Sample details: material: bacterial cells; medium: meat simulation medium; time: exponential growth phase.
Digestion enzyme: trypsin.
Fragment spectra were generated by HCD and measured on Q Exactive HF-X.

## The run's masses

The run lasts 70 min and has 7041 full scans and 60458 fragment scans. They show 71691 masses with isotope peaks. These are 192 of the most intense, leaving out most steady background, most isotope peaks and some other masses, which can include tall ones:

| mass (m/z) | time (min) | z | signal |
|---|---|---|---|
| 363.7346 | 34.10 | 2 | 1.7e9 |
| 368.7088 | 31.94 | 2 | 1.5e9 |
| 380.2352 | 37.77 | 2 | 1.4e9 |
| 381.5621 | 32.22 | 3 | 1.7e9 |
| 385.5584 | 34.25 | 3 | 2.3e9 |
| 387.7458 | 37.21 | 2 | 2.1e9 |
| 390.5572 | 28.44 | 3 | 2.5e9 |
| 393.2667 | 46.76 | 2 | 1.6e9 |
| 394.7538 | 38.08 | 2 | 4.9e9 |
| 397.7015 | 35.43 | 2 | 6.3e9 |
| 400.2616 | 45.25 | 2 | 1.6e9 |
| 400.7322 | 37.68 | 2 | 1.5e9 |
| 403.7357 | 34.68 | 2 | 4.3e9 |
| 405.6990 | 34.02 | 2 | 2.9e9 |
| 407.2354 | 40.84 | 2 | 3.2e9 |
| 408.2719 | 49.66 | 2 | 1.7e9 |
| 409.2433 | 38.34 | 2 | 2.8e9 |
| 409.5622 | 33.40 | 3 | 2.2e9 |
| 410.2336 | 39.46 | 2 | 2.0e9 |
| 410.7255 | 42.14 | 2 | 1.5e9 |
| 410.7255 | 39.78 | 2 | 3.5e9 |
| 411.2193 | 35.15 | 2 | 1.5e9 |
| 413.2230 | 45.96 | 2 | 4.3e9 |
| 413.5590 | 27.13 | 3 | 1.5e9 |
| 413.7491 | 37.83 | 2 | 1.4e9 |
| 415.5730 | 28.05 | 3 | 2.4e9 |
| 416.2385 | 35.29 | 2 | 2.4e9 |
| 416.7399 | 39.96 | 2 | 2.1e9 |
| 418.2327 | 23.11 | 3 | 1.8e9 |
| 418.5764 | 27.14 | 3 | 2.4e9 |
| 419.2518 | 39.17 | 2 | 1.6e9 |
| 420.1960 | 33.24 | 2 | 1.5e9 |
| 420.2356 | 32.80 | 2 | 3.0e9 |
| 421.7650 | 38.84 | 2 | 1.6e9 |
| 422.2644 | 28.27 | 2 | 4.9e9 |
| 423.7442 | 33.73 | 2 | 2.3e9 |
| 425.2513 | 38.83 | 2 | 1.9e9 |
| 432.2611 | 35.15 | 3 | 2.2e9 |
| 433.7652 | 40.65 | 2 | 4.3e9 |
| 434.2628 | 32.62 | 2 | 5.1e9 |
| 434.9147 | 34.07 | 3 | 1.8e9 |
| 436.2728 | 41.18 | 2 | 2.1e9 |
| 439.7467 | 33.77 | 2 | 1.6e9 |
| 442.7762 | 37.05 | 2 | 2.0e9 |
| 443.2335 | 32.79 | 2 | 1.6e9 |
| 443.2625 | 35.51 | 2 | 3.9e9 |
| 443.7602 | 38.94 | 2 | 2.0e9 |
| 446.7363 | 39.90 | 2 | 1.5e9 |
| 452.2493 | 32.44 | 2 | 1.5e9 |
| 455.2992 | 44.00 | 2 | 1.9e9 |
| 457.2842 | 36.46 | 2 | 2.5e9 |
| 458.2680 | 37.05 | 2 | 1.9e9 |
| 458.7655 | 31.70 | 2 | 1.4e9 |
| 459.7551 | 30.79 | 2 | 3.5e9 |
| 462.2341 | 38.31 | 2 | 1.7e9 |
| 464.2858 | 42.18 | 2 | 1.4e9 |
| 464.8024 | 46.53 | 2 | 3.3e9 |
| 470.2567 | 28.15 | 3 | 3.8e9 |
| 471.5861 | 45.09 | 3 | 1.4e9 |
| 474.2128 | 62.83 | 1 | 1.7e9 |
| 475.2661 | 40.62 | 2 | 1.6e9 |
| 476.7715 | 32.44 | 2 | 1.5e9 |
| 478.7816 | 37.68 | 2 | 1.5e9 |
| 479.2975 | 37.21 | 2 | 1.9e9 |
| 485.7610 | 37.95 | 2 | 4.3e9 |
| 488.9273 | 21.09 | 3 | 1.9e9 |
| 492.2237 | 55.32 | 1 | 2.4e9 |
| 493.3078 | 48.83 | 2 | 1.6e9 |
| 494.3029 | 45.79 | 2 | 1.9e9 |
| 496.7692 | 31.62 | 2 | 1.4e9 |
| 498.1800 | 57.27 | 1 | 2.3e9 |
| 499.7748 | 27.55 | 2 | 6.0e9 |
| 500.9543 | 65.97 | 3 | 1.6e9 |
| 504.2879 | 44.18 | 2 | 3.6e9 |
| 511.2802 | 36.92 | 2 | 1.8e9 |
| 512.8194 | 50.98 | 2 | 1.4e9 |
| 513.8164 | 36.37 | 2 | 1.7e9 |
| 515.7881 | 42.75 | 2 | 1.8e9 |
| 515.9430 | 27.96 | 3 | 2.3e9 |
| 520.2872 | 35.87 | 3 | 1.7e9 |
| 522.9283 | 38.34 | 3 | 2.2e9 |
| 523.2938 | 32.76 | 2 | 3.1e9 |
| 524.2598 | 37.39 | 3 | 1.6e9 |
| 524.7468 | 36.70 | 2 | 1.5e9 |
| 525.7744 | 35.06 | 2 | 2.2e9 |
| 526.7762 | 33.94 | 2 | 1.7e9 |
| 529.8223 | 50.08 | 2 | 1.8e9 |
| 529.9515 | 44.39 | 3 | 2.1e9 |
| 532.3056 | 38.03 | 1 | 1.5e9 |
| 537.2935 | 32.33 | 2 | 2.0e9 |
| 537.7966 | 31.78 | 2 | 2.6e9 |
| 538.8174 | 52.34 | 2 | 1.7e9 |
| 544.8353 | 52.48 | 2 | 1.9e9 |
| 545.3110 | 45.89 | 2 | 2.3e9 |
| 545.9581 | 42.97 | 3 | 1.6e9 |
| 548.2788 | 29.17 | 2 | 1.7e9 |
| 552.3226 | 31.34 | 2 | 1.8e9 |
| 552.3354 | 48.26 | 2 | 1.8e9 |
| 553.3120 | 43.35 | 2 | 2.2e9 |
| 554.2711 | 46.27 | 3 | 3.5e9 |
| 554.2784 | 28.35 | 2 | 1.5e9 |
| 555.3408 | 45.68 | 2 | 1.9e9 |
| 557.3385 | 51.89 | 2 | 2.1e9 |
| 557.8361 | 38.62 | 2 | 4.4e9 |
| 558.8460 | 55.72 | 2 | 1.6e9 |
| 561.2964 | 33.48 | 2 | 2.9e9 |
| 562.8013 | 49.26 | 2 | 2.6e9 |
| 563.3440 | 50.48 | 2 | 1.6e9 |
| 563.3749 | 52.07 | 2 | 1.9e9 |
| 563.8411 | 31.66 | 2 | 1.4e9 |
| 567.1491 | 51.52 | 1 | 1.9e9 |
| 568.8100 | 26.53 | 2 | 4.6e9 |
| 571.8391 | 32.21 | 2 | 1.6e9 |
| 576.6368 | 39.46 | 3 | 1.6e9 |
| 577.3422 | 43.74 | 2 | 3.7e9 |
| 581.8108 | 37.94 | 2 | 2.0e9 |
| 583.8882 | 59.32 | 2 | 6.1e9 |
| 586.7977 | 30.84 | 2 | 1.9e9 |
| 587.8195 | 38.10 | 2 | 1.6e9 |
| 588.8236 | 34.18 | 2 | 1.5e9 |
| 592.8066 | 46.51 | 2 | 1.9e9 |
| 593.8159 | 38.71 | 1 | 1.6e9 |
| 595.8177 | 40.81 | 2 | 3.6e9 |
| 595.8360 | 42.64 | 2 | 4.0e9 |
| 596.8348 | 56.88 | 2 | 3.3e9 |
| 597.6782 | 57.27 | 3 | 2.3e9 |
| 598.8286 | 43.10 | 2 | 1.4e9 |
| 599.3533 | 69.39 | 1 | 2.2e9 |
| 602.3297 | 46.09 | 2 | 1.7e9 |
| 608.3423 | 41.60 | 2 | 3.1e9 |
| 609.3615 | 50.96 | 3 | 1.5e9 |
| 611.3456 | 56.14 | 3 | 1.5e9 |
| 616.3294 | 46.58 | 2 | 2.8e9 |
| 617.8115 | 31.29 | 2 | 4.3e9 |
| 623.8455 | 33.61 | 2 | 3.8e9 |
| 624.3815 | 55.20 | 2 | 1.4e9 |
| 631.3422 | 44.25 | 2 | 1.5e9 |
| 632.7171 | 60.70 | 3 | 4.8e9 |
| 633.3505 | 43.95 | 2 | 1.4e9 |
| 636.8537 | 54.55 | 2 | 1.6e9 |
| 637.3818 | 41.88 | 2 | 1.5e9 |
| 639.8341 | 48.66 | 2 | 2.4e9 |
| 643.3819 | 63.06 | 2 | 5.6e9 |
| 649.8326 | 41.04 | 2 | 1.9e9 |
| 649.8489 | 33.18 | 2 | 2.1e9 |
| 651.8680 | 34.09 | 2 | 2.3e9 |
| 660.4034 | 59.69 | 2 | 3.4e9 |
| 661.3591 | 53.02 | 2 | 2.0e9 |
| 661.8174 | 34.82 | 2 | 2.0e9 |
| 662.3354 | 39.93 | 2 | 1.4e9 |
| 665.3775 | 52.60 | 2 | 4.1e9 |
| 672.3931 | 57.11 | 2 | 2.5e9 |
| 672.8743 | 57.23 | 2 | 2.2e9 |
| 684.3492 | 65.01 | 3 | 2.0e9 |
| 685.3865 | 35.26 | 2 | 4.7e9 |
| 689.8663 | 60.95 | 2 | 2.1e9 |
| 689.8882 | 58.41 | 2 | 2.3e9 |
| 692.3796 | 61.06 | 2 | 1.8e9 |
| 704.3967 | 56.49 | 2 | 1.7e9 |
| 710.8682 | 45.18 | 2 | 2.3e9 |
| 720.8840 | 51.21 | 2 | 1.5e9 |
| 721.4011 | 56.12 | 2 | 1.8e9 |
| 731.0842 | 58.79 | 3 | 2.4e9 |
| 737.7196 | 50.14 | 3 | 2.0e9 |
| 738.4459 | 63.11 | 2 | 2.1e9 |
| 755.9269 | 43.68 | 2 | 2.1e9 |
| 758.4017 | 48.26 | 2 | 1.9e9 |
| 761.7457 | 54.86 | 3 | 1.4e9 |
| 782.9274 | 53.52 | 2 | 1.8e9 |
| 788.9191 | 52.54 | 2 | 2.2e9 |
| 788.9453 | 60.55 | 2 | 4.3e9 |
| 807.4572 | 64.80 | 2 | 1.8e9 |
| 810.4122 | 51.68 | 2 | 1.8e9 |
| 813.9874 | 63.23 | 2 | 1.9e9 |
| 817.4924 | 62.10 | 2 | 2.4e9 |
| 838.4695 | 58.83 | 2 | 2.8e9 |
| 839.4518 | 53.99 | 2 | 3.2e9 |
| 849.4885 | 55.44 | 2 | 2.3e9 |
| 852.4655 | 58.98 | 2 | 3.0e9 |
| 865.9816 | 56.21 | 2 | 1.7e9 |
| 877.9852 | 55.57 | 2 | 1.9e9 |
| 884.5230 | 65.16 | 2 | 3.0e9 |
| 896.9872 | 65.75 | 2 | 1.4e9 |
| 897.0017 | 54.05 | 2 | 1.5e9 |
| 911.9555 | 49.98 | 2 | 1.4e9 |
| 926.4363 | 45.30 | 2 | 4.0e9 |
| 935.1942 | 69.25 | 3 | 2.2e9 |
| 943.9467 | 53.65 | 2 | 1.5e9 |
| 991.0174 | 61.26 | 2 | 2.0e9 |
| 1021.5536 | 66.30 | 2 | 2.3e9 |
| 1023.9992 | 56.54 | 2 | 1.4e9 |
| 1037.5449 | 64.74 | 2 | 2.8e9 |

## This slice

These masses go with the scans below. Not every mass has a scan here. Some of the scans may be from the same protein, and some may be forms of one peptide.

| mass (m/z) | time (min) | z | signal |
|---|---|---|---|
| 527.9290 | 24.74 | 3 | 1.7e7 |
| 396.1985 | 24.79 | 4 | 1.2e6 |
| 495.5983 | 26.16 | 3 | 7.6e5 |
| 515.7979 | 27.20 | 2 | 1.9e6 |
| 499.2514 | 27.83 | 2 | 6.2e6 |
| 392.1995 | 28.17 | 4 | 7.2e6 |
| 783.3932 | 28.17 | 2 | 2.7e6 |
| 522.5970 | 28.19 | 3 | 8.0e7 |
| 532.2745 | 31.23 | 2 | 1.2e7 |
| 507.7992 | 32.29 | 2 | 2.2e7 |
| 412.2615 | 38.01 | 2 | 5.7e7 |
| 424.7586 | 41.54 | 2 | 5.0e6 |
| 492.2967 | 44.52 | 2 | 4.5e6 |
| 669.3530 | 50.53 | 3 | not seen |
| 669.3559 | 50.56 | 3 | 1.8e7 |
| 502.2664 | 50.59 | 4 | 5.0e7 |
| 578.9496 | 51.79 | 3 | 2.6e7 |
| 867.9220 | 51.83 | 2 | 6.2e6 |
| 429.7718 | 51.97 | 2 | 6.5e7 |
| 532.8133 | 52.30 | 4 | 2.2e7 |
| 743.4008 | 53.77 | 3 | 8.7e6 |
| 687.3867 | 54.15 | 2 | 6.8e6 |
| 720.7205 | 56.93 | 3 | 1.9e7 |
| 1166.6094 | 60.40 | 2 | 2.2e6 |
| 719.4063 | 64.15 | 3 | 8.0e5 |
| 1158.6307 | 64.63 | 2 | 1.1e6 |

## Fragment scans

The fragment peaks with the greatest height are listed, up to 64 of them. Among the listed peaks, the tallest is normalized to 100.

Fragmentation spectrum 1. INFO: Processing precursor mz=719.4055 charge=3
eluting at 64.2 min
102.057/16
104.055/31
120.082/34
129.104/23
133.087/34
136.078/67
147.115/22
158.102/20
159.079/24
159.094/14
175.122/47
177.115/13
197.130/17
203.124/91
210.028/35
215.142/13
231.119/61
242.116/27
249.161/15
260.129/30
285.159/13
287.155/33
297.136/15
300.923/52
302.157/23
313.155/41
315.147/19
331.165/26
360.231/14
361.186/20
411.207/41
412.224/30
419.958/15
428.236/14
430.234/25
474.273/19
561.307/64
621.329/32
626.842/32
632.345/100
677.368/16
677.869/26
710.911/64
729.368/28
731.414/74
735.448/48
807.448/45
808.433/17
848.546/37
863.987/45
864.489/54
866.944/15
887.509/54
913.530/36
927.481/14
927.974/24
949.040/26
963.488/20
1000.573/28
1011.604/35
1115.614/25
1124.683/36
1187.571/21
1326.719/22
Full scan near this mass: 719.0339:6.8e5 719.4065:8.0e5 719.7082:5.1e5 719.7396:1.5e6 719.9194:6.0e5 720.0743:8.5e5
Call: TGTAVIFITHDLGVVASIADR
Posterior probability: 99%
Identified fragments: {"y6": 632.345, "y7": 731.414, "y5": 561.307, "y9": 887.509, "y16++ iso1": 864.489, "y1": 175.122, "y15++": 807.448, "y16++": 863.987, "b4-H2O": 313.155, "y17++": 913.530, "imm(F)": 120.082, "y12++": 626.842, "b5-H2O": 412.224, "b3": 260.129, "b3-H2O": 242.116, "y18++": 949.040, "b4": 331.165, "y13++ iso1": 677.869, "b5": 430.234, "y11": 1115.614, "b2": 159.079, "b13": 1326.719, "y3": 361.186, "y4": 474.273, "int. IT-H2O": 197.130, "y13++": 677.368, "int. VIF": 360.231, "int. IT": 215.142}

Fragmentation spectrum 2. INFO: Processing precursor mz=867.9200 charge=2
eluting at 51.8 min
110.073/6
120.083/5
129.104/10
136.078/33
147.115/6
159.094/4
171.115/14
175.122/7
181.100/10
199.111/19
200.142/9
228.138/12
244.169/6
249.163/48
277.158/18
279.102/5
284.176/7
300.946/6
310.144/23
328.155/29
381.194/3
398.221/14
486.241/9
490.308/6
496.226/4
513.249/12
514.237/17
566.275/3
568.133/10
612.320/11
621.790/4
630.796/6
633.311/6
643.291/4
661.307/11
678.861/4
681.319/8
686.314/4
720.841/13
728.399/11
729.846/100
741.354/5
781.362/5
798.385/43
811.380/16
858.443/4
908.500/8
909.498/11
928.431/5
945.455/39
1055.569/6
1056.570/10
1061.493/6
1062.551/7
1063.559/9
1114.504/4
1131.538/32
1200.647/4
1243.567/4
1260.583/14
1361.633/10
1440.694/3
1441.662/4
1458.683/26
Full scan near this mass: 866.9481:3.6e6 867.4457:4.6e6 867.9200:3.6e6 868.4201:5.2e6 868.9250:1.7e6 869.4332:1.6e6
Call: IYPTEWFGEVDNHK
Posterior probability: 99%
Identified fragments: {"y12++": 729.846, "a2": 249.163, "y7": 798.385, "y8": 945.455, "imm(Y)": 136.078, "y9": 1131.538, "int. PTE": 328.155, "y12": 1458.683, "int. PTE-H2O": 310.144, "int. PT": 199.111, "b2": 277.158, "int. PTEW": 514.237, "y13++": 811.380, "int. PT-CO": 171.115, "y3": 398.221, "y10": 1260.583, "y12-H2O++": 720.841, "y4": 513.249, "y5": 612.320, "int. PTEWF": 661.307, "y1-H2O": 129.104, "y11": 1361.633, "int. PT-H2O": 181.100, "y11++": 681.319, "y2": 284.176, "imm(H)": 110.073, "y10++": 630.796, "y1": 147.115, "imm(F)": 120.083, "y8-NH3": 928.431, "y7-NH3": 781.362, "y10-H2O++": 621.790, "y12-NH3": 1441.662, "y9-NH3": 1114.504, "imm(W)": 159.094, "y10-NH3": 1243.567, "y4-NH3": 496.226, "y9++": 566.275, "y3-NH3": 381.194}

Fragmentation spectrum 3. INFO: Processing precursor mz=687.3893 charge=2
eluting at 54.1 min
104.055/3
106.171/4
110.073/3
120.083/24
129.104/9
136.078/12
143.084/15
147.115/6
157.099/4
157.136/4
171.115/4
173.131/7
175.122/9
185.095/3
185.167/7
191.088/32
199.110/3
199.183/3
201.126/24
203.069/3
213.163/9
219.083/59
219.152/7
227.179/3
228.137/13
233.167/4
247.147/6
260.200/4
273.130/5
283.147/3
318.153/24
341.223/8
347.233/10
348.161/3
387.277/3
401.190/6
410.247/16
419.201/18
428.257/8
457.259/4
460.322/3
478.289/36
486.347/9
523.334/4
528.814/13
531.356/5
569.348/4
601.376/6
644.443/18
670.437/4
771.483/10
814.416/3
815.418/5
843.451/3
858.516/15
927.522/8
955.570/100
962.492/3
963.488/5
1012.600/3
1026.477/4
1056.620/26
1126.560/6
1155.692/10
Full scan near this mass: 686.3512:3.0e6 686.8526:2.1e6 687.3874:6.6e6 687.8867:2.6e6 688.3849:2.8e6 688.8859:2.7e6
Call: SMVTPSGIDVLVR
Posterior probability: 99%
Identified fragments: {"y9": 955.570, "b2": 219.083, "y9++": 478.289, "a2": 191.088, "y10": 1056.620, "int. VT": 201.126, "b3": 318.153, "b4": 419.201, "y8": 858.516, "y10++": 528.814, "y11": 1155.692, "y7": 771.483, "y4": 486.347, "y1": 175.122, "int. VL": 213.163, "int. VL-CO": 185.167, "int. VT-CO": 173.131, "b4-H2O": 401.190, "y5": 601.376, "y11-H2O++": 569.348, "int. PS-CO": 157.099, "int. GI": 171.115, "int. PS": 185.095, "int. TP": 199.110, "imm(M)": 104.055, "y3": 387.277}

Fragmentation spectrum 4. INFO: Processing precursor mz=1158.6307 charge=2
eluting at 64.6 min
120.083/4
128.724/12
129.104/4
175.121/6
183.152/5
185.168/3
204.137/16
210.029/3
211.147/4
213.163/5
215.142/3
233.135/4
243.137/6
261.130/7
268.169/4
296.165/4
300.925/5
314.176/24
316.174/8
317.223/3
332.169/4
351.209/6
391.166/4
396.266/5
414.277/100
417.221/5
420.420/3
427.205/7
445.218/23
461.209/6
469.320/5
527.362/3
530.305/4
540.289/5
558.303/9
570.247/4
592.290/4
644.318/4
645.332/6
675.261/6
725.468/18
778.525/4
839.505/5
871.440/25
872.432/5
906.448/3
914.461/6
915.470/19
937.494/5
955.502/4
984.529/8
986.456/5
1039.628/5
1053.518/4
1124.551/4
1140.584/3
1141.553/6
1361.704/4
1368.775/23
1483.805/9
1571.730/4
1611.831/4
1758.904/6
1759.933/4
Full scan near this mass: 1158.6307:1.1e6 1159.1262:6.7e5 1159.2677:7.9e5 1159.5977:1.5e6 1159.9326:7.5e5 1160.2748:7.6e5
Call: EIAMIFQDPMTSLNPTIPIGK
Posterior probability: 90%
Identified fragments: {"y4": 414.277, "b3": 314.176, "y13": 1368.775, "b4": 445.218, "y7": 725.468, "y2": 204.137, "b5": 558.303, "y14": 1483.805, "int. IAM": 316.174, "b4-H2O": 427.205, "b2": 243.137, "y4-H2O": 396.266, "int. IP-CO": 183.152, "b5-H2O": 540.289, "a4": 417.221, "y8": 839.505, "y10": 1039.628, "int. PMTSLN": 644.318, "b3-H2O": 296.165, "a5": 530.305, "int. PIG": 268.169, "y1-H2O": 129.104, "int. IP": 211.147, "imm(F)": 120.083, "int. FQD": 391.166, "a2": 215.142, "y5": 527.362, "y3": 317.223}

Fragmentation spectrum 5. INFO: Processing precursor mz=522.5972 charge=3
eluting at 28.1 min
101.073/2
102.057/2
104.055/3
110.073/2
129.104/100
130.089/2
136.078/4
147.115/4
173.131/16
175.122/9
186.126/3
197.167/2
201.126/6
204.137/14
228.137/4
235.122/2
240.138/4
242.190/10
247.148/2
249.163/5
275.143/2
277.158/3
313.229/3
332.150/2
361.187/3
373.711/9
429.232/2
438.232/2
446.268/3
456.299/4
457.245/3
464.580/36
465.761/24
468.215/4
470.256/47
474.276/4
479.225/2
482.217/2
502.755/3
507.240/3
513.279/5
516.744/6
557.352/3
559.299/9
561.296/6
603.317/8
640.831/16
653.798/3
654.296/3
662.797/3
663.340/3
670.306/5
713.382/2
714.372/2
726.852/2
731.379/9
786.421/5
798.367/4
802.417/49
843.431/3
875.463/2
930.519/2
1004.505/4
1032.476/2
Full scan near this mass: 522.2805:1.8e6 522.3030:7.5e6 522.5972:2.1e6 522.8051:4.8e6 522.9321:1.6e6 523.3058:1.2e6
Call: LKEYPHQYSGGMR
Posterior probability: 90%
Identified fragments: {"b2": 242.190, "y1": 175.122, "y9++": 516.744, "y6": 670.306, "imm(Y)": 136.078, "y7": 798.367, "y8++": 468.215, "imm(M)": 104.055, "y5": 507.240, "y11++": 662.797, "y11-H2O++ iso1": 654.296, "y11-H2O++": 653.798, "y12++": 726.852, "y9": 1032.476, "imm(H)": 110.073, "imm(Q)": 101.073, "imm(E)": 102.057}
Probable co-eluting peptide: IKAQELADR [z=2] - b3 313.229, y3 361.187, y4 474.276, y5 603.317, y6 731.379, y7 802.417

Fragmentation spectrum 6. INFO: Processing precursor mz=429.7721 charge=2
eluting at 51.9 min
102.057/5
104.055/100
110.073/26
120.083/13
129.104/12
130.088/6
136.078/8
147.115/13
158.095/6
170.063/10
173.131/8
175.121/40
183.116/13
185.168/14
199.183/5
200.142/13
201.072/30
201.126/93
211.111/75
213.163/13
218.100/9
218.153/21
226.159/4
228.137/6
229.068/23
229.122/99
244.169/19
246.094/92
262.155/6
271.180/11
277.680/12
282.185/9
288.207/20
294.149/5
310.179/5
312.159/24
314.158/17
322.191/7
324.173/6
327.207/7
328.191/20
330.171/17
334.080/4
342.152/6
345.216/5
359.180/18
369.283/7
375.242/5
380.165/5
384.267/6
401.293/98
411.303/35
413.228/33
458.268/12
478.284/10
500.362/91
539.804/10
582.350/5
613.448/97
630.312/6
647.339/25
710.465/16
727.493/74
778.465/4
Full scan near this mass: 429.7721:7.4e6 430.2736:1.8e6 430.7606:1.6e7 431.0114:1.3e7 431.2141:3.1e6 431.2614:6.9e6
Call: MNLVILR
Posterior probability: 99%
Identified fragments: {"imm(M)": 104.055, "y3": 401.293, "y5": 613.448, "b2": 246.094, "y4": 500.362, "y6": 727.493, "y1": 175.121, "b2-NH3": 229.068, "y2": 288.207, "b3": 359.180, "y6-NH3": 710.465, "int. LV-CO": 185.168, "int. NL-CO": 200.142, "int. LV": 213.163, "y2-NH3": 271.180, "a2": 218.100, "int. NLV": 327.207, "y1-NH3": 158.095, "b3-NH3": 342.152, "y3-NH3": 384.267, "int. NL": 228.137}

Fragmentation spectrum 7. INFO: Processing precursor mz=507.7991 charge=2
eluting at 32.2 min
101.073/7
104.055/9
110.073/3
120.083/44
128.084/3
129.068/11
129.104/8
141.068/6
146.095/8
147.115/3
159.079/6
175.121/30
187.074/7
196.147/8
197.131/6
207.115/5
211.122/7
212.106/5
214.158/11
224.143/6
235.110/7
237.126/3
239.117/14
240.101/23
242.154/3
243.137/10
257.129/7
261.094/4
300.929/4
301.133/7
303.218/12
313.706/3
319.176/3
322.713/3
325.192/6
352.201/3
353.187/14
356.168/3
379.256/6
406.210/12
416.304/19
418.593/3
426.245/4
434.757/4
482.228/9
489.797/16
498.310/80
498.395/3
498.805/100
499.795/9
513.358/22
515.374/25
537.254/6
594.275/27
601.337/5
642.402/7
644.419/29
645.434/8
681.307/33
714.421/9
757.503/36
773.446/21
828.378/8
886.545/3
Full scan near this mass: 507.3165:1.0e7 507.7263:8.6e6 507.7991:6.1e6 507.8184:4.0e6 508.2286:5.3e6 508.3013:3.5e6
Call: QIMEPLRK
Posterior probability: 99%
Identified fragments: {"y4": 513.358, "y6": 773.446, "y3": 416.304, "y2": 303.218, "a2": 214.158, "imm(M)": 104.055, "y1-H2O": 129.104, "y5": 642.402, "a1": 101.073, "b2-H2O": 224.143, "b2": 242.154, "b3-NH3": 356.168, "y1": 147.115}

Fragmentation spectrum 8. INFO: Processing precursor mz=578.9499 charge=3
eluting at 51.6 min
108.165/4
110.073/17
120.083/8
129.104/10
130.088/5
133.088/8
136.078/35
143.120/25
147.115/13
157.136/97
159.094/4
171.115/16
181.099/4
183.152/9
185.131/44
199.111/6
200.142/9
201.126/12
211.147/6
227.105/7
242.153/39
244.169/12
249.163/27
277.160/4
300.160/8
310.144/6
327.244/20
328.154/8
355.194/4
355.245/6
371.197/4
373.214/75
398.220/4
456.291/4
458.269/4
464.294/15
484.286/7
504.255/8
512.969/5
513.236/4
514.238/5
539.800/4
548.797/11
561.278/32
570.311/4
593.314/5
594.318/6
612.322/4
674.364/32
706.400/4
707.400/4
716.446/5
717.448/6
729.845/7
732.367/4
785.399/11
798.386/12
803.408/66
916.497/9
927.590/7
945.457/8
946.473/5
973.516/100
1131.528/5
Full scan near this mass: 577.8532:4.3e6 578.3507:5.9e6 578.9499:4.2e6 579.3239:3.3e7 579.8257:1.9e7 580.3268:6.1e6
Same neutral mass as scan 2, at another charge and at about the same time. The peaks in common include scan 2's b2, y1, y3, y5, y7, y8, y9 and y12++.
Call: IYPTEWFGEVDNHK
Posterior probability: 99%
Identified fragments: {"imm(Y)": 136.078, "a2": 249.163, "imm(H)": 110.073, "y1": 147.115, "y7": 798.386, "y1-H2O": 129.104, "y8": 945.457, "imm(F)": 120.083, "y12++": 729.845, "y5-H2O": 594.318, "y9": 1131.528, "y1-NH3": 130.088, "b2": 277.160, "imm(W)": 159.094, "y5": 612.322, "y3": 398.220}
Probable co-eluting peptide: ALGIELGMPEK [z=2] - b2 185.131, b3 242.153, y3 373.214, b5 484.286, y4 504.255, y5 561.278, y6 674.364, y7 803.408, y8 916.497, y9 973.516

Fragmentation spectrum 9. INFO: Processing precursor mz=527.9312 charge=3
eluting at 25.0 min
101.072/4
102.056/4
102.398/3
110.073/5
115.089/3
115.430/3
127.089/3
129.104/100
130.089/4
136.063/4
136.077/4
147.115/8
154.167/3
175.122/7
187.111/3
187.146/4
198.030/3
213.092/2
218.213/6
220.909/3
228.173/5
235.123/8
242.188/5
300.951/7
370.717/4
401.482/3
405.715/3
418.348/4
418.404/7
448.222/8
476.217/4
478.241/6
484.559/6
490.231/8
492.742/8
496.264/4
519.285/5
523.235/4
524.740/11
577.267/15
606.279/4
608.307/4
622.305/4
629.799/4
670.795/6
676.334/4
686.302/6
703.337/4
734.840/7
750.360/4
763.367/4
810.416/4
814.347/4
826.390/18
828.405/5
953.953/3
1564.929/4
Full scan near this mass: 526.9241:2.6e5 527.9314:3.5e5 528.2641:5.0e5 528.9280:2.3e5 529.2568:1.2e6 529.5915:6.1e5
Against scan 5, the neutral mass is about 16.00 Da heavier. Recurring here: scan 5's b2 and y1. Shifted by that mass, divided by the ion's charge: scan 5's y5 to 523.235, y6 to 686.302, y8++ to 476.217, y9++ to 524.740, y11++ to 670.795.
Call: LKEYPHQYSGGM(ox)R
Posterior probability: 99%
Identified fragments: {"y9++": 524.740, "y9-CH4SO++": 492.742, "y12+++": 490.231, "y12++": 734.840, "y1": 175.122, "y11++": 670.795, "y6": 686.302, "imm(H)": 110.073, "b2": 242.188, "y5": 523.235, "y7-CH4SO": 750.360, "imm(Q)": 101.072, "y7": 814.347, "y8++": 476.217, "b11-NH3++": 622.305, "imm(E)": 102.056, "y10++": 606.279, "imm(Y)": 136.077}

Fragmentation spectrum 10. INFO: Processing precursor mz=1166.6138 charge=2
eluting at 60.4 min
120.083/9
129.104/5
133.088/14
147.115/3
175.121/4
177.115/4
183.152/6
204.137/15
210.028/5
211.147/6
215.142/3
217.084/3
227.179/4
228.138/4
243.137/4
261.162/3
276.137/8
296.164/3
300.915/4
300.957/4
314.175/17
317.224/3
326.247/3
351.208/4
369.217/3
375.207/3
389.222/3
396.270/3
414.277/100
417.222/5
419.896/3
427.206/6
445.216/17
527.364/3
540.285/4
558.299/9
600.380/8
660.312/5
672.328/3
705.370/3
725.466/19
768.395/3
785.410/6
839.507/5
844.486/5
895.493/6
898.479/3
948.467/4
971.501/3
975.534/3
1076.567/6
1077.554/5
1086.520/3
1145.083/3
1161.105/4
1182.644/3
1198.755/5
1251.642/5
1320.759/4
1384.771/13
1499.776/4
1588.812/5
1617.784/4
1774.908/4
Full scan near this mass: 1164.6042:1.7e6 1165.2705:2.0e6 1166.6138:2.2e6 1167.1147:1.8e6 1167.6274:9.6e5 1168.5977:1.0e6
Compared with scan 4, this peptide measures about 15.97 Da heavier. The peaks in common include scan 4's b4, b5, y2, y3, y4, y5, y7 and y8. Shifted by that mass: scan 4's y13 to 1384.771, y14 to 1499.776.
Call: EIAMIFQDPM(ox)TSLNPTIPIGK
Posterior probability: 99%
Identified fragments: {"y4": 414.277, "y7": 725.466, "b4": 445.216, "b3": 314.175, "y2": 204.137, "y13": 1384.771, "b5": 558.299, "imm(F)": 120.083, "int. FQ": 276.137, "int. IP-CO": 183.152, "int. IP": 211.147, "b4-H2O": 427.206, "int. PM(ox)TSLN": 660.312, "y8": 839.507, "y1-H2O": 129.104, "a4": 417.222, "int. LN": 228.138, "b5-H2O": 540.285, "b2": 243.137, "y14": 1499.776, "y16": 1774.908, "b8": 948.467, "a2": 215.142, "y5": 527.364, "b6": 705.370, "int. IFQ": 389.222, "y1": 147.115, "y3": 317.224, "b3-H2O": 296.164, "int. IF": 261.162}

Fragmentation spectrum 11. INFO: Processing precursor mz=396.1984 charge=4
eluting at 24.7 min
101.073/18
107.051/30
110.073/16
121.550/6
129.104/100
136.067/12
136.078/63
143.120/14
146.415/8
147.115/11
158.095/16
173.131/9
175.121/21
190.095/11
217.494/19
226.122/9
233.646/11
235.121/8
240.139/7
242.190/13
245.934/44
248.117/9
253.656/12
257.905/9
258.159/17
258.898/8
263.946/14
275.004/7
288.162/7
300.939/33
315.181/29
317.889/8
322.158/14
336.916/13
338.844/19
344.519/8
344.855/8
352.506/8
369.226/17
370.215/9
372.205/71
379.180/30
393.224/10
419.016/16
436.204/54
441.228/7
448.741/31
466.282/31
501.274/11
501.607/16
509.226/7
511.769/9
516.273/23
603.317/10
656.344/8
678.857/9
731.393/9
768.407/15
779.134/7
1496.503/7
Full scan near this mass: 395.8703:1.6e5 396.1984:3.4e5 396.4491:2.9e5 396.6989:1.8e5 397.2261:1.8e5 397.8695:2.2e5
Call: LKEYPHQYSGGM(ox)R
Posterior probability: 98%
Identified fragments: {"y4-CH4SO": 372.205, "imm(Y)": 136.078, "y4": 436.204, "b7++": 448.741, "y3": 379.180, "y3-CH4SO": 315.181, "y1": 175.121, "imm(Q)": 101.073, "y2-CH4SO": 258.159, "y1-NH3": 158.095, "imm(H)": 110.073, "b6": 768.407, "y2": 322.158, "b2": 242.190, "y3++": 190.095}

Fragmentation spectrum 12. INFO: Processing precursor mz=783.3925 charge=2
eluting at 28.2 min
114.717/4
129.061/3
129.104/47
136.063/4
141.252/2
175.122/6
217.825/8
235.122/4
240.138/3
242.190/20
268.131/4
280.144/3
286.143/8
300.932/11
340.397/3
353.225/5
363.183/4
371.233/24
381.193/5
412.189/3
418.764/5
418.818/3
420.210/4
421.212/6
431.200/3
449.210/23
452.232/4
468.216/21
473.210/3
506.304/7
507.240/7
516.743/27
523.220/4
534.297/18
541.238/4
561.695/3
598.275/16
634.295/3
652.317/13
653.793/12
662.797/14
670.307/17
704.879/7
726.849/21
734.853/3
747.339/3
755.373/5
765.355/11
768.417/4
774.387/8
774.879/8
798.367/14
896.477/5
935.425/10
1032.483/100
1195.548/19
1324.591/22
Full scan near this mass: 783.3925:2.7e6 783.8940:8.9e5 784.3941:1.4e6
Same neutral mass as scan 5, in a different charge state and at about the same time. Shared peaks include that scan's y5, y6, y7, y8++, y9, y9++, y11++ and y12++.
Call: LKEYPHQYSGGMR
Posterior probability: 99%
Identified fragments: {"y9": 1032.483, "y9++": 516.743, "b3": 371.233, "y11": 1324.591, "y12++": 726.849, "y8++": 468.216, "b2": 242.190, "y10": 1195.548, "b4": 534.297, "y6": 670.307, "y10++": 598.275, "y7": 798.367, "y11++": 662.797, "y11-H2O++": 653.793, "y8": 935.425, "precursor-NH3++": 774.879, "precursor-H2O++": 774.387, "y5": 507.240, "a4": 506.304, "int. KEY": 421.212, "y1": 175.122, "b7": 896.477, "b3-H2O": 353.225, "int. PH": 235.122, "b6": 768.417, "y3": 363.183, "y4": 420.210}

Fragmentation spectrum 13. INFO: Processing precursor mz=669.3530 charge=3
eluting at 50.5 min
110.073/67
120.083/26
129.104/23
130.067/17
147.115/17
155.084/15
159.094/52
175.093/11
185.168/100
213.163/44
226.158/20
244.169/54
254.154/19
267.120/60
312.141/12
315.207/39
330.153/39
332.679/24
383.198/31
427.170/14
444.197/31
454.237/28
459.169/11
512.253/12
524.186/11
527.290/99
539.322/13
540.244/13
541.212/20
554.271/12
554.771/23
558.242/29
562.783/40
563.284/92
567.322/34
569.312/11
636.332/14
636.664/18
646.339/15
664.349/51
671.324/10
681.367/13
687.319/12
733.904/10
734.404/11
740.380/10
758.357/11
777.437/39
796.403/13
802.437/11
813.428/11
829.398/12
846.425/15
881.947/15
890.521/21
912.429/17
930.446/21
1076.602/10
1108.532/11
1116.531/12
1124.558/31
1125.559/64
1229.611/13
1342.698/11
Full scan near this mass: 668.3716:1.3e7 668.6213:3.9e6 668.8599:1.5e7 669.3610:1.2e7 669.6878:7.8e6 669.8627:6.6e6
Call: VSDTHFAATWLLHPDAPK
Posterior probability: 99%
Identified fragments: {"y5": 527.290, "imm(H)": 110.073, "y2": 244.169, "imm(W)": 159.094, "y6": 664.349, "y7": 777.437, "y3": 315.207, "imm(F)": 120.083, "y6++": 332.679, "y1-H2O": 129.104, "y8": 890.521, "b9": 930.446, "y2-H2O": 226.158, "y17+++ iso1": 636.664, "y1": 147.115, "b9-H2O": 912.429, "b16++": 881.947, "b15++": 846.425, "y6-H2O": 646.339, "y17+++": 636.332, "b11": 1229.611, "b5": 540.244, "b6": 687.319, "a5": 512.253, "b10": 1116.531, "b8": 829.398, "y14++": 802.437, "y13++ iso1": 734.404, "b12": 1342.698, "b7": 758.357, "y13++": 733.904, "b13++": 740.380, "y9": 1076.602}

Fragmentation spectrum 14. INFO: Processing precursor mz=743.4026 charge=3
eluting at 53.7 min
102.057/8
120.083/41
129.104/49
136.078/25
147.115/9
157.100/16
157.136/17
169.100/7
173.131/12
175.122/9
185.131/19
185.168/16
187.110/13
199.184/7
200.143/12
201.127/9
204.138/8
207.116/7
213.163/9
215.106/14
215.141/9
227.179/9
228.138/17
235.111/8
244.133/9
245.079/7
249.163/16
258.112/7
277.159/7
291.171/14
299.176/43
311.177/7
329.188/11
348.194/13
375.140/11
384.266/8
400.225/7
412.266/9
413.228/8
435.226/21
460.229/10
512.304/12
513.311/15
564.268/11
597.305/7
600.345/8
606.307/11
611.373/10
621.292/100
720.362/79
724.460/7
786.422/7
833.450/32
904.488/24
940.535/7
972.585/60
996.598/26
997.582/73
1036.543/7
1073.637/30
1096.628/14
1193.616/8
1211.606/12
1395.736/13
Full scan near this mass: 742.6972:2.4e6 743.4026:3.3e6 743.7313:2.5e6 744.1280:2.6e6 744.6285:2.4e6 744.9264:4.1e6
Call: GVSFELYKGETLAIVGESGSGK
Posterior probability: 90%
Identified fragments: {"y7": 621.292, "y8": 720.362, "a2": 129.104, "imm(F)": 120.083, "y9": 833.450, "imm(Y)": 136.078, "y10": 904.488, "y5": 435.226, "int. IV-CO": 185.168, "int. LY-CO": 249.163, "b2": 157.100, "y3": 291.171, "b13": 1395.736, "y2-NH3": 187.110, "y4": 348.194, "b11": 1211.606, "y6": 564.268, "b11++": 606.307, "int. IV": 213.163, "b3": 244.133, "y1": 147.115, "int. TL": 215.141, "y2": 204.138, "imm(E)": 102.057, "int. SF": 235.111, "int. LY": 277.159, "y20++": 1036.543, "int. SF-CO": 207.116, "b11-H2O++": 597.305}
Probable co-eluting peptide: ALNITPSATLVISGK [z=2] - b2 185.131, b3 299.176, b5 513.311, y10 972.585, y11 1073.637

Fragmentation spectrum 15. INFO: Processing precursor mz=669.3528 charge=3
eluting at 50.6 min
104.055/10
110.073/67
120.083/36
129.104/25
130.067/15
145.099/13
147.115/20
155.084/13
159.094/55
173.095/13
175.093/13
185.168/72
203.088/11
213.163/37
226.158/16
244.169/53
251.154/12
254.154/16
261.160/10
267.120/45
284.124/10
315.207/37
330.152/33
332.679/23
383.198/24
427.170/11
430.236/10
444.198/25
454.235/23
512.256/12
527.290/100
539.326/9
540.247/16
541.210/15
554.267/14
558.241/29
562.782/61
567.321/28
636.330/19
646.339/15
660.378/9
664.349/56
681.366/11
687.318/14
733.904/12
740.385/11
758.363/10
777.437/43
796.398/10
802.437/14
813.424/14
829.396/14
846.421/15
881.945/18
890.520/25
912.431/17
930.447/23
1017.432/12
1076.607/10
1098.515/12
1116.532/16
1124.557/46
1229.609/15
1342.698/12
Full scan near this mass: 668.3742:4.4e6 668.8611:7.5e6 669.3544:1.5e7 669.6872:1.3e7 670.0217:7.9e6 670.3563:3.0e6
Same precursor as scan 13 and at about the same time. The peaks in common include scan 13's y6, y6++, y7, y8, y9, y13++, y14++ and y17+++.
Call: VSDTHFAATWLLHPDAPK
Posterior probability: 99%
Identified fragments: {"y5": 527.290, "imm(H)": 110.073, "y6": 664.349, "imm(W)": 159.094, "y2": 244.169, "y7": 777.437, "y3": 315.207, "imm(F)": 120.083, "y1-H2O": 129.104, "y8": 890.520, "y6++": 332.679, "b9": 930.447, "y1": 147.115, "y17+++": 636.330, "b16++": 881.945, "b9-H2O": 912.431, "y2-H2O": 226.158, "b5": 540.247, "b10": 1116.532, "y6-H2O": 646.339, "b15++": 846.421, "b11": 1229.609, "b6": 687.318, "y14++": 802.437, "b8": 829.396, "int. AT": 173.095, "int. AT-H2O": 155.084, "int. AT-CO": 145.099, "a5": 512.256, "b10-H2O": 1098.515, "y13++": 733.904, "b12": 1342.698, "int. LH": 251.154, "b13++": 740.385, "b7": 758.363, "y4": 430.236, "y9": 1076.607}

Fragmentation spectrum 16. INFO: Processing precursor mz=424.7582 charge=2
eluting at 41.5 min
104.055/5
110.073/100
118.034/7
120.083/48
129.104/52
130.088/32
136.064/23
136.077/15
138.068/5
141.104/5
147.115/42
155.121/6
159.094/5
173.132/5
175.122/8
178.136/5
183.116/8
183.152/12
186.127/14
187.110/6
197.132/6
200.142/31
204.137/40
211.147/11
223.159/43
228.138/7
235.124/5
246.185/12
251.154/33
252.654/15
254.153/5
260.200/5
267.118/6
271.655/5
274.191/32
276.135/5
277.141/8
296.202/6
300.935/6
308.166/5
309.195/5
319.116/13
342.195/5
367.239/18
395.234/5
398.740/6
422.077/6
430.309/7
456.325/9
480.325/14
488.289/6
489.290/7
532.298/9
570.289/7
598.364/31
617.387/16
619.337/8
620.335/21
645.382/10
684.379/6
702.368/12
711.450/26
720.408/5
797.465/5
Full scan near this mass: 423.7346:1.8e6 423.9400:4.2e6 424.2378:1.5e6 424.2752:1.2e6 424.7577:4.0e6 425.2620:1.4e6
Call: no confident match

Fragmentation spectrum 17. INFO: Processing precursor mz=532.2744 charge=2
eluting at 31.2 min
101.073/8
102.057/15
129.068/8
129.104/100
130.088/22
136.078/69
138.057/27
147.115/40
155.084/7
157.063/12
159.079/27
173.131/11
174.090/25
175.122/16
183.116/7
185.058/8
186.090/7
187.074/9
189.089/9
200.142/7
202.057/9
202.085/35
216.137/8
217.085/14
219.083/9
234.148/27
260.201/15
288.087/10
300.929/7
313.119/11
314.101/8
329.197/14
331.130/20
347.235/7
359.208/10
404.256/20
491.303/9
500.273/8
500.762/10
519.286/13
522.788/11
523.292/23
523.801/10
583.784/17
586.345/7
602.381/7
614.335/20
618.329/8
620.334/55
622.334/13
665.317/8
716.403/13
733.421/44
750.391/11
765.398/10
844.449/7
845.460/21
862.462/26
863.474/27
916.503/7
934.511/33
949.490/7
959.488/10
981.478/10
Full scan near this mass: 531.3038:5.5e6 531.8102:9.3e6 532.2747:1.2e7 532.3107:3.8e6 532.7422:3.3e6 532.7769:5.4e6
Call: NSEITN(deam)GSIK
Posterior probability: 99%
Identified fragments: {"y1-H2O": 129.104, "y6": 620.334, "y7": 733.421, "y1": 147.115, "b2": 202.085, "y8": 862.462, "a2": 174.090, "y1-NH3": 130.088, "b3": 331.130, "y4": 404.256, "y2": 260.201, "imm(E)": 102.057, "y5": 519.286, "b3-H2O": 313.119, "b3-NH3": 314.101, "b2-NH3": 185.058, "y8-H2O": 844.449, "y3": 347.235, "y9": 949.490}

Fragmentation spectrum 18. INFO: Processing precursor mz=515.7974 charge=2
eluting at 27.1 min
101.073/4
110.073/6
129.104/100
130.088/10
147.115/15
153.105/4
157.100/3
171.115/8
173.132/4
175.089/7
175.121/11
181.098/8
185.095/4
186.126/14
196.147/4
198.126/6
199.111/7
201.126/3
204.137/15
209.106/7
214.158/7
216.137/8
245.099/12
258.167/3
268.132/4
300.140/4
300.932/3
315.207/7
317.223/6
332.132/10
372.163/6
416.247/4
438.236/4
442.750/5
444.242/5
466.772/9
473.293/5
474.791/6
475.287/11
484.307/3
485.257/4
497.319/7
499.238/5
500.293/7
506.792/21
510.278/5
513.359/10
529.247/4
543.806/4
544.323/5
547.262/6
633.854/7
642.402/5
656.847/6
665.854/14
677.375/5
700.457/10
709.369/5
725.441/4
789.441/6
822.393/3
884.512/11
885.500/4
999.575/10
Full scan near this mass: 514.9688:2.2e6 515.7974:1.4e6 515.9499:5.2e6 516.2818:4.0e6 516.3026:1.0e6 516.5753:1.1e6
Against scan 7, the neutral mass is about 16.00 Da heavier. The peaks in common include scan 7's y1, y4 and y5. Moved by the same mass: that scan's y6 to 789.441.
Call: QIM(ox)EPLRK
Posterior probability: 99%
Identified fragments: {"precursor-H2O++": 506.792, "y1": 147.115, "y7-H2O": 884.512, "y4": 513.359, "y1-NH3": 130.088, "a2": 214.158, "y6": 789.441, "b3-NH3": 372.163, "y7-H2O++": 442.750, "y5": 642.402, "a1": 101.073, "y7-NH3": 885.500}

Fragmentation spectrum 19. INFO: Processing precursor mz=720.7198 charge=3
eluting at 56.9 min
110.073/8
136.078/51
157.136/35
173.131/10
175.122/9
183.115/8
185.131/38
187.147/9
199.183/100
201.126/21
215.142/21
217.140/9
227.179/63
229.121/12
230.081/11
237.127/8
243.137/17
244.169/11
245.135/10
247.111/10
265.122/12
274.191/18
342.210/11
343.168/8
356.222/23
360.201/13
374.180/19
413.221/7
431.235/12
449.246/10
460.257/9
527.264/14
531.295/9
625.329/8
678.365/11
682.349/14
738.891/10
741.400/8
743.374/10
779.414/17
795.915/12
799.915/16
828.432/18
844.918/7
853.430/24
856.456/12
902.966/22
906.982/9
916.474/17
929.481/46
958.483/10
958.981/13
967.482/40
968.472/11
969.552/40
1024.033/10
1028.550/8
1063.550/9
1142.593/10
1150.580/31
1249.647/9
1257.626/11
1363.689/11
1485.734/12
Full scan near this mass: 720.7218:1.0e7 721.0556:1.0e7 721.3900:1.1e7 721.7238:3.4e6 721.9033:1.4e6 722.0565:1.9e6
Call: ILEVDNLNVSFHTFAGEVR
Posterior probability: 99%
Identified fragments: {"a2": 199.183, "b2": 227.179, "y17++": 967.482, "y10": 1150.580, "y15++": 853.430, "b3": 356.222, "y16++": 902.966, "int. LE-CO": 215.142, "int. EV-CO": 201.126, "y2": 274.191, "int. LE": 243.137, "y7": 779.414, "y8": 916.474, "y12++": 682.349, "y17-NH3++": 958.981, "y14++": 795.915, "int. EV": 229.121, "y12": 1363.689, "int. DN": 230.081, "y6": 678.365, "y18++": 1024.033, "y17-H2O++": 958.483, "y13++": 738.891, "y9": 1063.550, "y1": 175.122, "y5": 531.295, "y11": 1249.647, "y4": 460.257, "imm(H)": 110.073, "int. DNL": 343.168, "y11++": 625.329, "y15-NH3++": 844.918}

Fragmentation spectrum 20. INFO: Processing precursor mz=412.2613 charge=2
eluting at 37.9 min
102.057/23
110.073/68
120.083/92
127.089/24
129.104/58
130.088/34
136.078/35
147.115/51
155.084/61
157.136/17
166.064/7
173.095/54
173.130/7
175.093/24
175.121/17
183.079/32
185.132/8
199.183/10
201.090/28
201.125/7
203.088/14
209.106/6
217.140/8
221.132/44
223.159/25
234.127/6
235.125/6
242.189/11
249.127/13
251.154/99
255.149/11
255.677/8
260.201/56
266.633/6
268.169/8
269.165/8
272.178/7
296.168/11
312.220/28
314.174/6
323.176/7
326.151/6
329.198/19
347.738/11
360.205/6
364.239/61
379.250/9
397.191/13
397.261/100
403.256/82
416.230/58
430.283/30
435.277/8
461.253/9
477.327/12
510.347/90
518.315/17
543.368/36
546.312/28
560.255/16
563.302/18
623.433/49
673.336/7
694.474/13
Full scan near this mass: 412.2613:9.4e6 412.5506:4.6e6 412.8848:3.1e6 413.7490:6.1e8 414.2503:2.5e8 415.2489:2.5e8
Call: EALLHLK
Posterior probability: 99%
Identified fragments: {"y3": 397.261, "int. LH": 251.154, "y4": 510.347, "precursor-H2O++": 403.256, "imm(H)": 110.073, "int. LLH": 364.239, "y1-H2O": 129.104, "y2": 260.201, "a2": 173.095, "y1": 147.115, "y5": 623.433, "y1-NH3": 130.088, "b2-H2O": 183.079, "b5-H2O": 546.312, "y5++": 312.220, "b2": 201.090, "int. LH-CO": 223.159, "a1": 102.057, "int. AL-CO": 157.136, "y6": 694.474, "int. LLHL": 477.327, "y6++": 347.738, "y2-H2O": 242.189, "b3-H2O": 296.168, "y3-H2O": 379.250, "int. AL": 185.132, "y4++": 255.677, "int. ALLH": 435.277, "b3": 314.174}

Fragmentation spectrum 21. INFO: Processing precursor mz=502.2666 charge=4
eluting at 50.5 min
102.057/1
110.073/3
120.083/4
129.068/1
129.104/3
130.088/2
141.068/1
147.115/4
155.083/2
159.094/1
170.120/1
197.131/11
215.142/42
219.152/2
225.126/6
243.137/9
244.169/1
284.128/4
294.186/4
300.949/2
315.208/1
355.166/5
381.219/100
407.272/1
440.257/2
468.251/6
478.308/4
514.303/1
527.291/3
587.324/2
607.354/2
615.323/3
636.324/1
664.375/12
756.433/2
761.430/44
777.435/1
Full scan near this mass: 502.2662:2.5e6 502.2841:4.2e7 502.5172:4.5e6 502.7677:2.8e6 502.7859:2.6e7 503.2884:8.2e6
Same neutral mass as scan 13, in a different charge state and at about the same time. Shared peaks include scan 13's y1, y2, y3, y5, y7 and y17+++.
Call: VSDTHFAATWLLHPDAPK
Posterior probability: 90%
Identified fragments: {"b3-H2O": 284.128, "y1": 147.115, "imm(F)": 120.083, "imm(H)": 110.073, "y5": 527.291, "y1-H2O": 129.104, "y1-NH3": 130.088, "imm(W)": 159.094, "y2": 244.169, "y3": 315.208, "y17+++": 636.324, "y7": 777.435}
Probable co-eluting peptide: ELPGEAIFK [z=2] - b2 243.137, y2 294.186, y3 407.272, y4 478.308, y5 607.354, y6 664.375, y7 761.430

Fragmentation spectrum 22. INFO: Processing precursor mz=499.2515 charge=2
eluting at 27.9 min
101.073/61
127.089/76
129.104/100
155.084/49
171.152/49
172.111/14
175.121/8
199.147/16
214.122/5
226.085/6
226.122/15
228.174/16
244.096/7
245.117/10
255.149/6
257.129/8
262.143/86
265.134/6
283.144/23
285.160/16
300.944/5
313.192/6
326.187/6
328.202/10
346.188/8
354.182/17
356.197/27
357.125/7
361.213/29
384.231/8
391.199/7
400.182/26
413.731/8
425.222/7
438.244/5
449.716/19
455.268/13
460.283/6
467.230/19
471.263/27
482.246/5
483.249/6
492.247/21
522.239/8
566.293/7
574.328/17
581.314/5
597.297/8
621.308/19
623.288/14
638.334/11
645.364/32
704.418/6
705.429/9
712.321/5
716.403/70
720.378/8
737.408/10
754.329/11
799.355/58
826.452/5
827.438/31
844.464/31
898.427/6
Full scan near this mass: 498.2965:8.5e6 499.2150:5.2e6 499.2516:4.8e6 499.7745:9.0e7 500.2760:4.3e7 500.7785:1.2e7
Call: VVSDNHGNR
Posterior probability: 99%
Identified fragments: {"y7": 799.355, "a2": 171.152, "y7++": 400.182, "y8++": 449.716, "b2": 199.147, "y5": 597.297, "y3": 346.188, "y1": 175.121, "y4": 483.249, "y8": 898.427, "y6": 712.321}

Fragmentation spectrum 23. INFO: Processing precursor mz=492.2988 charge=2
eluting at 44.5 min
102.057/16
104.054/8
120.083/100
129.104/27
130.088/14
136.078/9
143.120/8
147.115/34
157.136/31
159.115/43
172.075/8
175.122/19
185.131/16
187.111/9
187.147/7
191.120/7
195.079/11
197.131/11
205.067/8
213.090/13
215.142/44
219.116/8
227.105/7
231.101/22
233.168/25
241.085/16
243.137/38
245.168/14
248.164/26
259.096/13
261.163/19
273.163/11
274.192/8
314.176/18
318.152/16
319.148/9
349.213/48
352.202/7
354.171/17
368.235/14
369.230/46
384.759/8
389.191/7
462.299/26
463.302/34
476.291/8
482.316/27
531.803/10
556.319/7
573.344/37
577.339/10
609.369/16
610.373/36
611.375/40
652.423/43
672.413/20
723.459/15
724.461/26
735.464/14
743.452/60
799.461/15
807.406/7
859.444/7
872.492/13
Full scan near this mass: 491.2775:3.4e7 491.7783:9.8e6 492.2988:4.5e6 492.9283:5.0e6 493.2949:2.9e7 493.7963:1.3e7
Call: AIM(ox)GLLPPR
Posterior probability: 99%
Identified fragments: {"y3": 369.230, "y6": 652.423, "a2": 157.136, "y4": 482.316, "y1": 175.122, "b2": 185.131, "y7": 799.461, "y7-CH4SO": 735.464, "imm(M)": 104.054, "b4": 389.191, "y3-NH3": 352.202}
Probable co-eluting peptide: LEAVGLEVR [z=2] - b2 243.137, y2 274.192, b3 314.176, y5 573.344, y6 672.413, y7 743.452, y8 872.492

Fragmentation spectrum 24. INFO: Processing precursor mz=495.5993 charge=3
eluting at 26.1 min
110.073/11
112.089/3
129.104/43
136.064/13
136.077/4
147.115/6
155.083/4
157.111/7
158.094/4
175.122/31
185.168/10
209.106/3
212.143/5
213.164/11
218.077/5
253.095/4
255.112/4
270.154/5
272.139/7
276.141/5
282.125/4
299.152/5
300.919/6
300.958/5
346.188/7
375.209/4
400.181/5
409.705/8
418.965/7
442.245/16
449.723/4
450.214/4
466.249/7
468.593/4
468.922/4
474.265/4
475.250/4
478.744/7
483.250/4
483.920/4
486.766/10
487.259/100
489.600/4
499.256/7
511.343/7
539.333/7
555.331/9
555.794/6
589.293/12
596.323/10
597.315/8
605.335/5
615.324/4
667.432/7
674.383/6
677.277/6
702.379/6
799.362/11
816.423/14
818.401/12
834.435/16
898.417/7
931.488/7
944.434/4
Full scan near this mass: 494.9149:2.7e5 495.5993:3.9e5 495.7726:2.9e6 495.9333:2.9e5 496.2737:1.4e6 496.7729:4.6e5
Relative to scan 22, the neutral mass is about 487.29 Da heavier. Shared peaks include scan 22's y1, y3, y4, y7, y7++ and y8.
Call: M(ox)KVLVVSDNHGNR
Posterior probability: 99%
Identified fragments: {"y1": 175.122, "y7": 799.362, "imm(H)": 110.073, "y11-H2O++": 596.323, "y1-H2O": 157.111, "y8": 898.417, "y9++": 499.256, "y2-NH3": 272.139, "y3": 346.188, "y10++": 555.794, "b2": 276.141, "y5++": 299.152, "y11++": 605.335, "y7++": 400.181, "b2-CH4SO": 212.143, "b3": 375.209, "y1-NH3": 158.094, "precursor-H2O+++": 489.600, "y4": 483.250, "precursor-CH4SO+++": 474.265, "imm(R-NH3)": 112.089}
Probable co-eluting peptide: RGFNNINR [z=2] - b4 475.250, b5 589.293, b6 702.379, b7 816.423, y7 834.435

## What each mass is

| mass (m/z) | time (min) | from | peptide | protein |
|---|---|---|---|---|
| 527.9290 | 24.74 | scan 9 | LKEYPHQYSGGM(ox)R | oppD |
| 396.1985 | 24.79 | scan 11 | LKEYPHQYSGGM(ox)R | oppD |
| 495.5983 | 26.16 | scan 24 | M(ox)KVLVVSDNHGNR | ysnB |
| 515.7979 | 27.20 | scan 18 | QIM(ox)EPLRK | oppD |
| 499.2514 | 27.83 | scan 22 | VVSDNHGNR | ysnB |
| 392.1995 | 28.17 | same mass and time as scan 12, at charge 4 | LKEYPHQYSGGMR | oppD |
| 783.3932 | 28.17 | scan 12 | LKEYPHQYSGGMR | oppD |
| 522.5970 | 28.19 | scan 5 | LKEYPHQYSGGMR | oppD |
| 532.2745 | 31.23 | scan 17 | NSEITN(deam)GSIK | oppD |
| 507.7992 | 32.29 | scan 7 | QIMEPLRK | oppD |
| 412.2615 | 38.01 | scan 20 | EALLHLK | ysnB |
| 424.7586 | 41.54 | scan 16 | unassigned | - |
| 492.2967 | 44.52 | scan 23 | AIM(ox)GLLPPR | oppD |
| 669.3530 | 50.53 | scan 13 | VSDTHFAATWLLHPDAPK | oppD |
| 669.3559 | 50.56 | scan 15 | VSDTHFAATWLLHPDAPK | oppD |
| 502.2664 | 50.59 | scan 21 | VSDTHFAATWLLHPDAPK | oppD |
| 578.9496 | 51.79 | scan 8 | IYPTEWFGEVDNHK | ysnB |
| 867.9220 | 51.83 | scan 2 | IYPTEWFGEVDNHK | ysnB |
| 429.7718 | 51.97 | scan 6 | MNLVILR | ysnB |
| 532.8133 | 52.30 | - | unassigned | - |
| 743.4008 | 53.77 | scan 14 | GVSFELYKGETLAIVGESGSGK | oppD |
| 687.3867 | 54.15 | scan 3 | SMVTPSGIDVLVR | Lipocalin-like domain-containing protein (A0A2X0S6I7) |
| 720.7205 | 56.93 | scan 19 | ILEVDNLNVSFHTFAGEVR | oppD |
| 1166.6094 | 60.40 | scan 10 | EIAMIFQDPM(ox)TSLNPTIPIGK | oppD |
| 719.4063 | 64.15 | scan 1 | TGTAVIFITHDLGVVASIADR | oppD |
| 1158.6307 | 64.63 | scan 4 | EIAMIFQDPMTSLNPTIPIGK | oppD |

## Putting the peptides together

- Scans 1, 4, 5, 7, 9, 10, 11, 12, 13, 14, 15, 17, 18, 19, 21 and 23: 9 peptides of ABC transporter ATP-binding protein (oppD, A0A1D2K3E4). These scans cover residues 6-24, 28-49, 55-73, 94-122, 151-163, 207-227 and 311-328 of its 351 residues.
- Scans 2, 6, 8, 20, 22 and 24: 5 peptides of Phosphoesterase (ysnB, A0A1D2KT03). These scans cover residues 1-20, 60-73 and 86-92 of its 169 residues.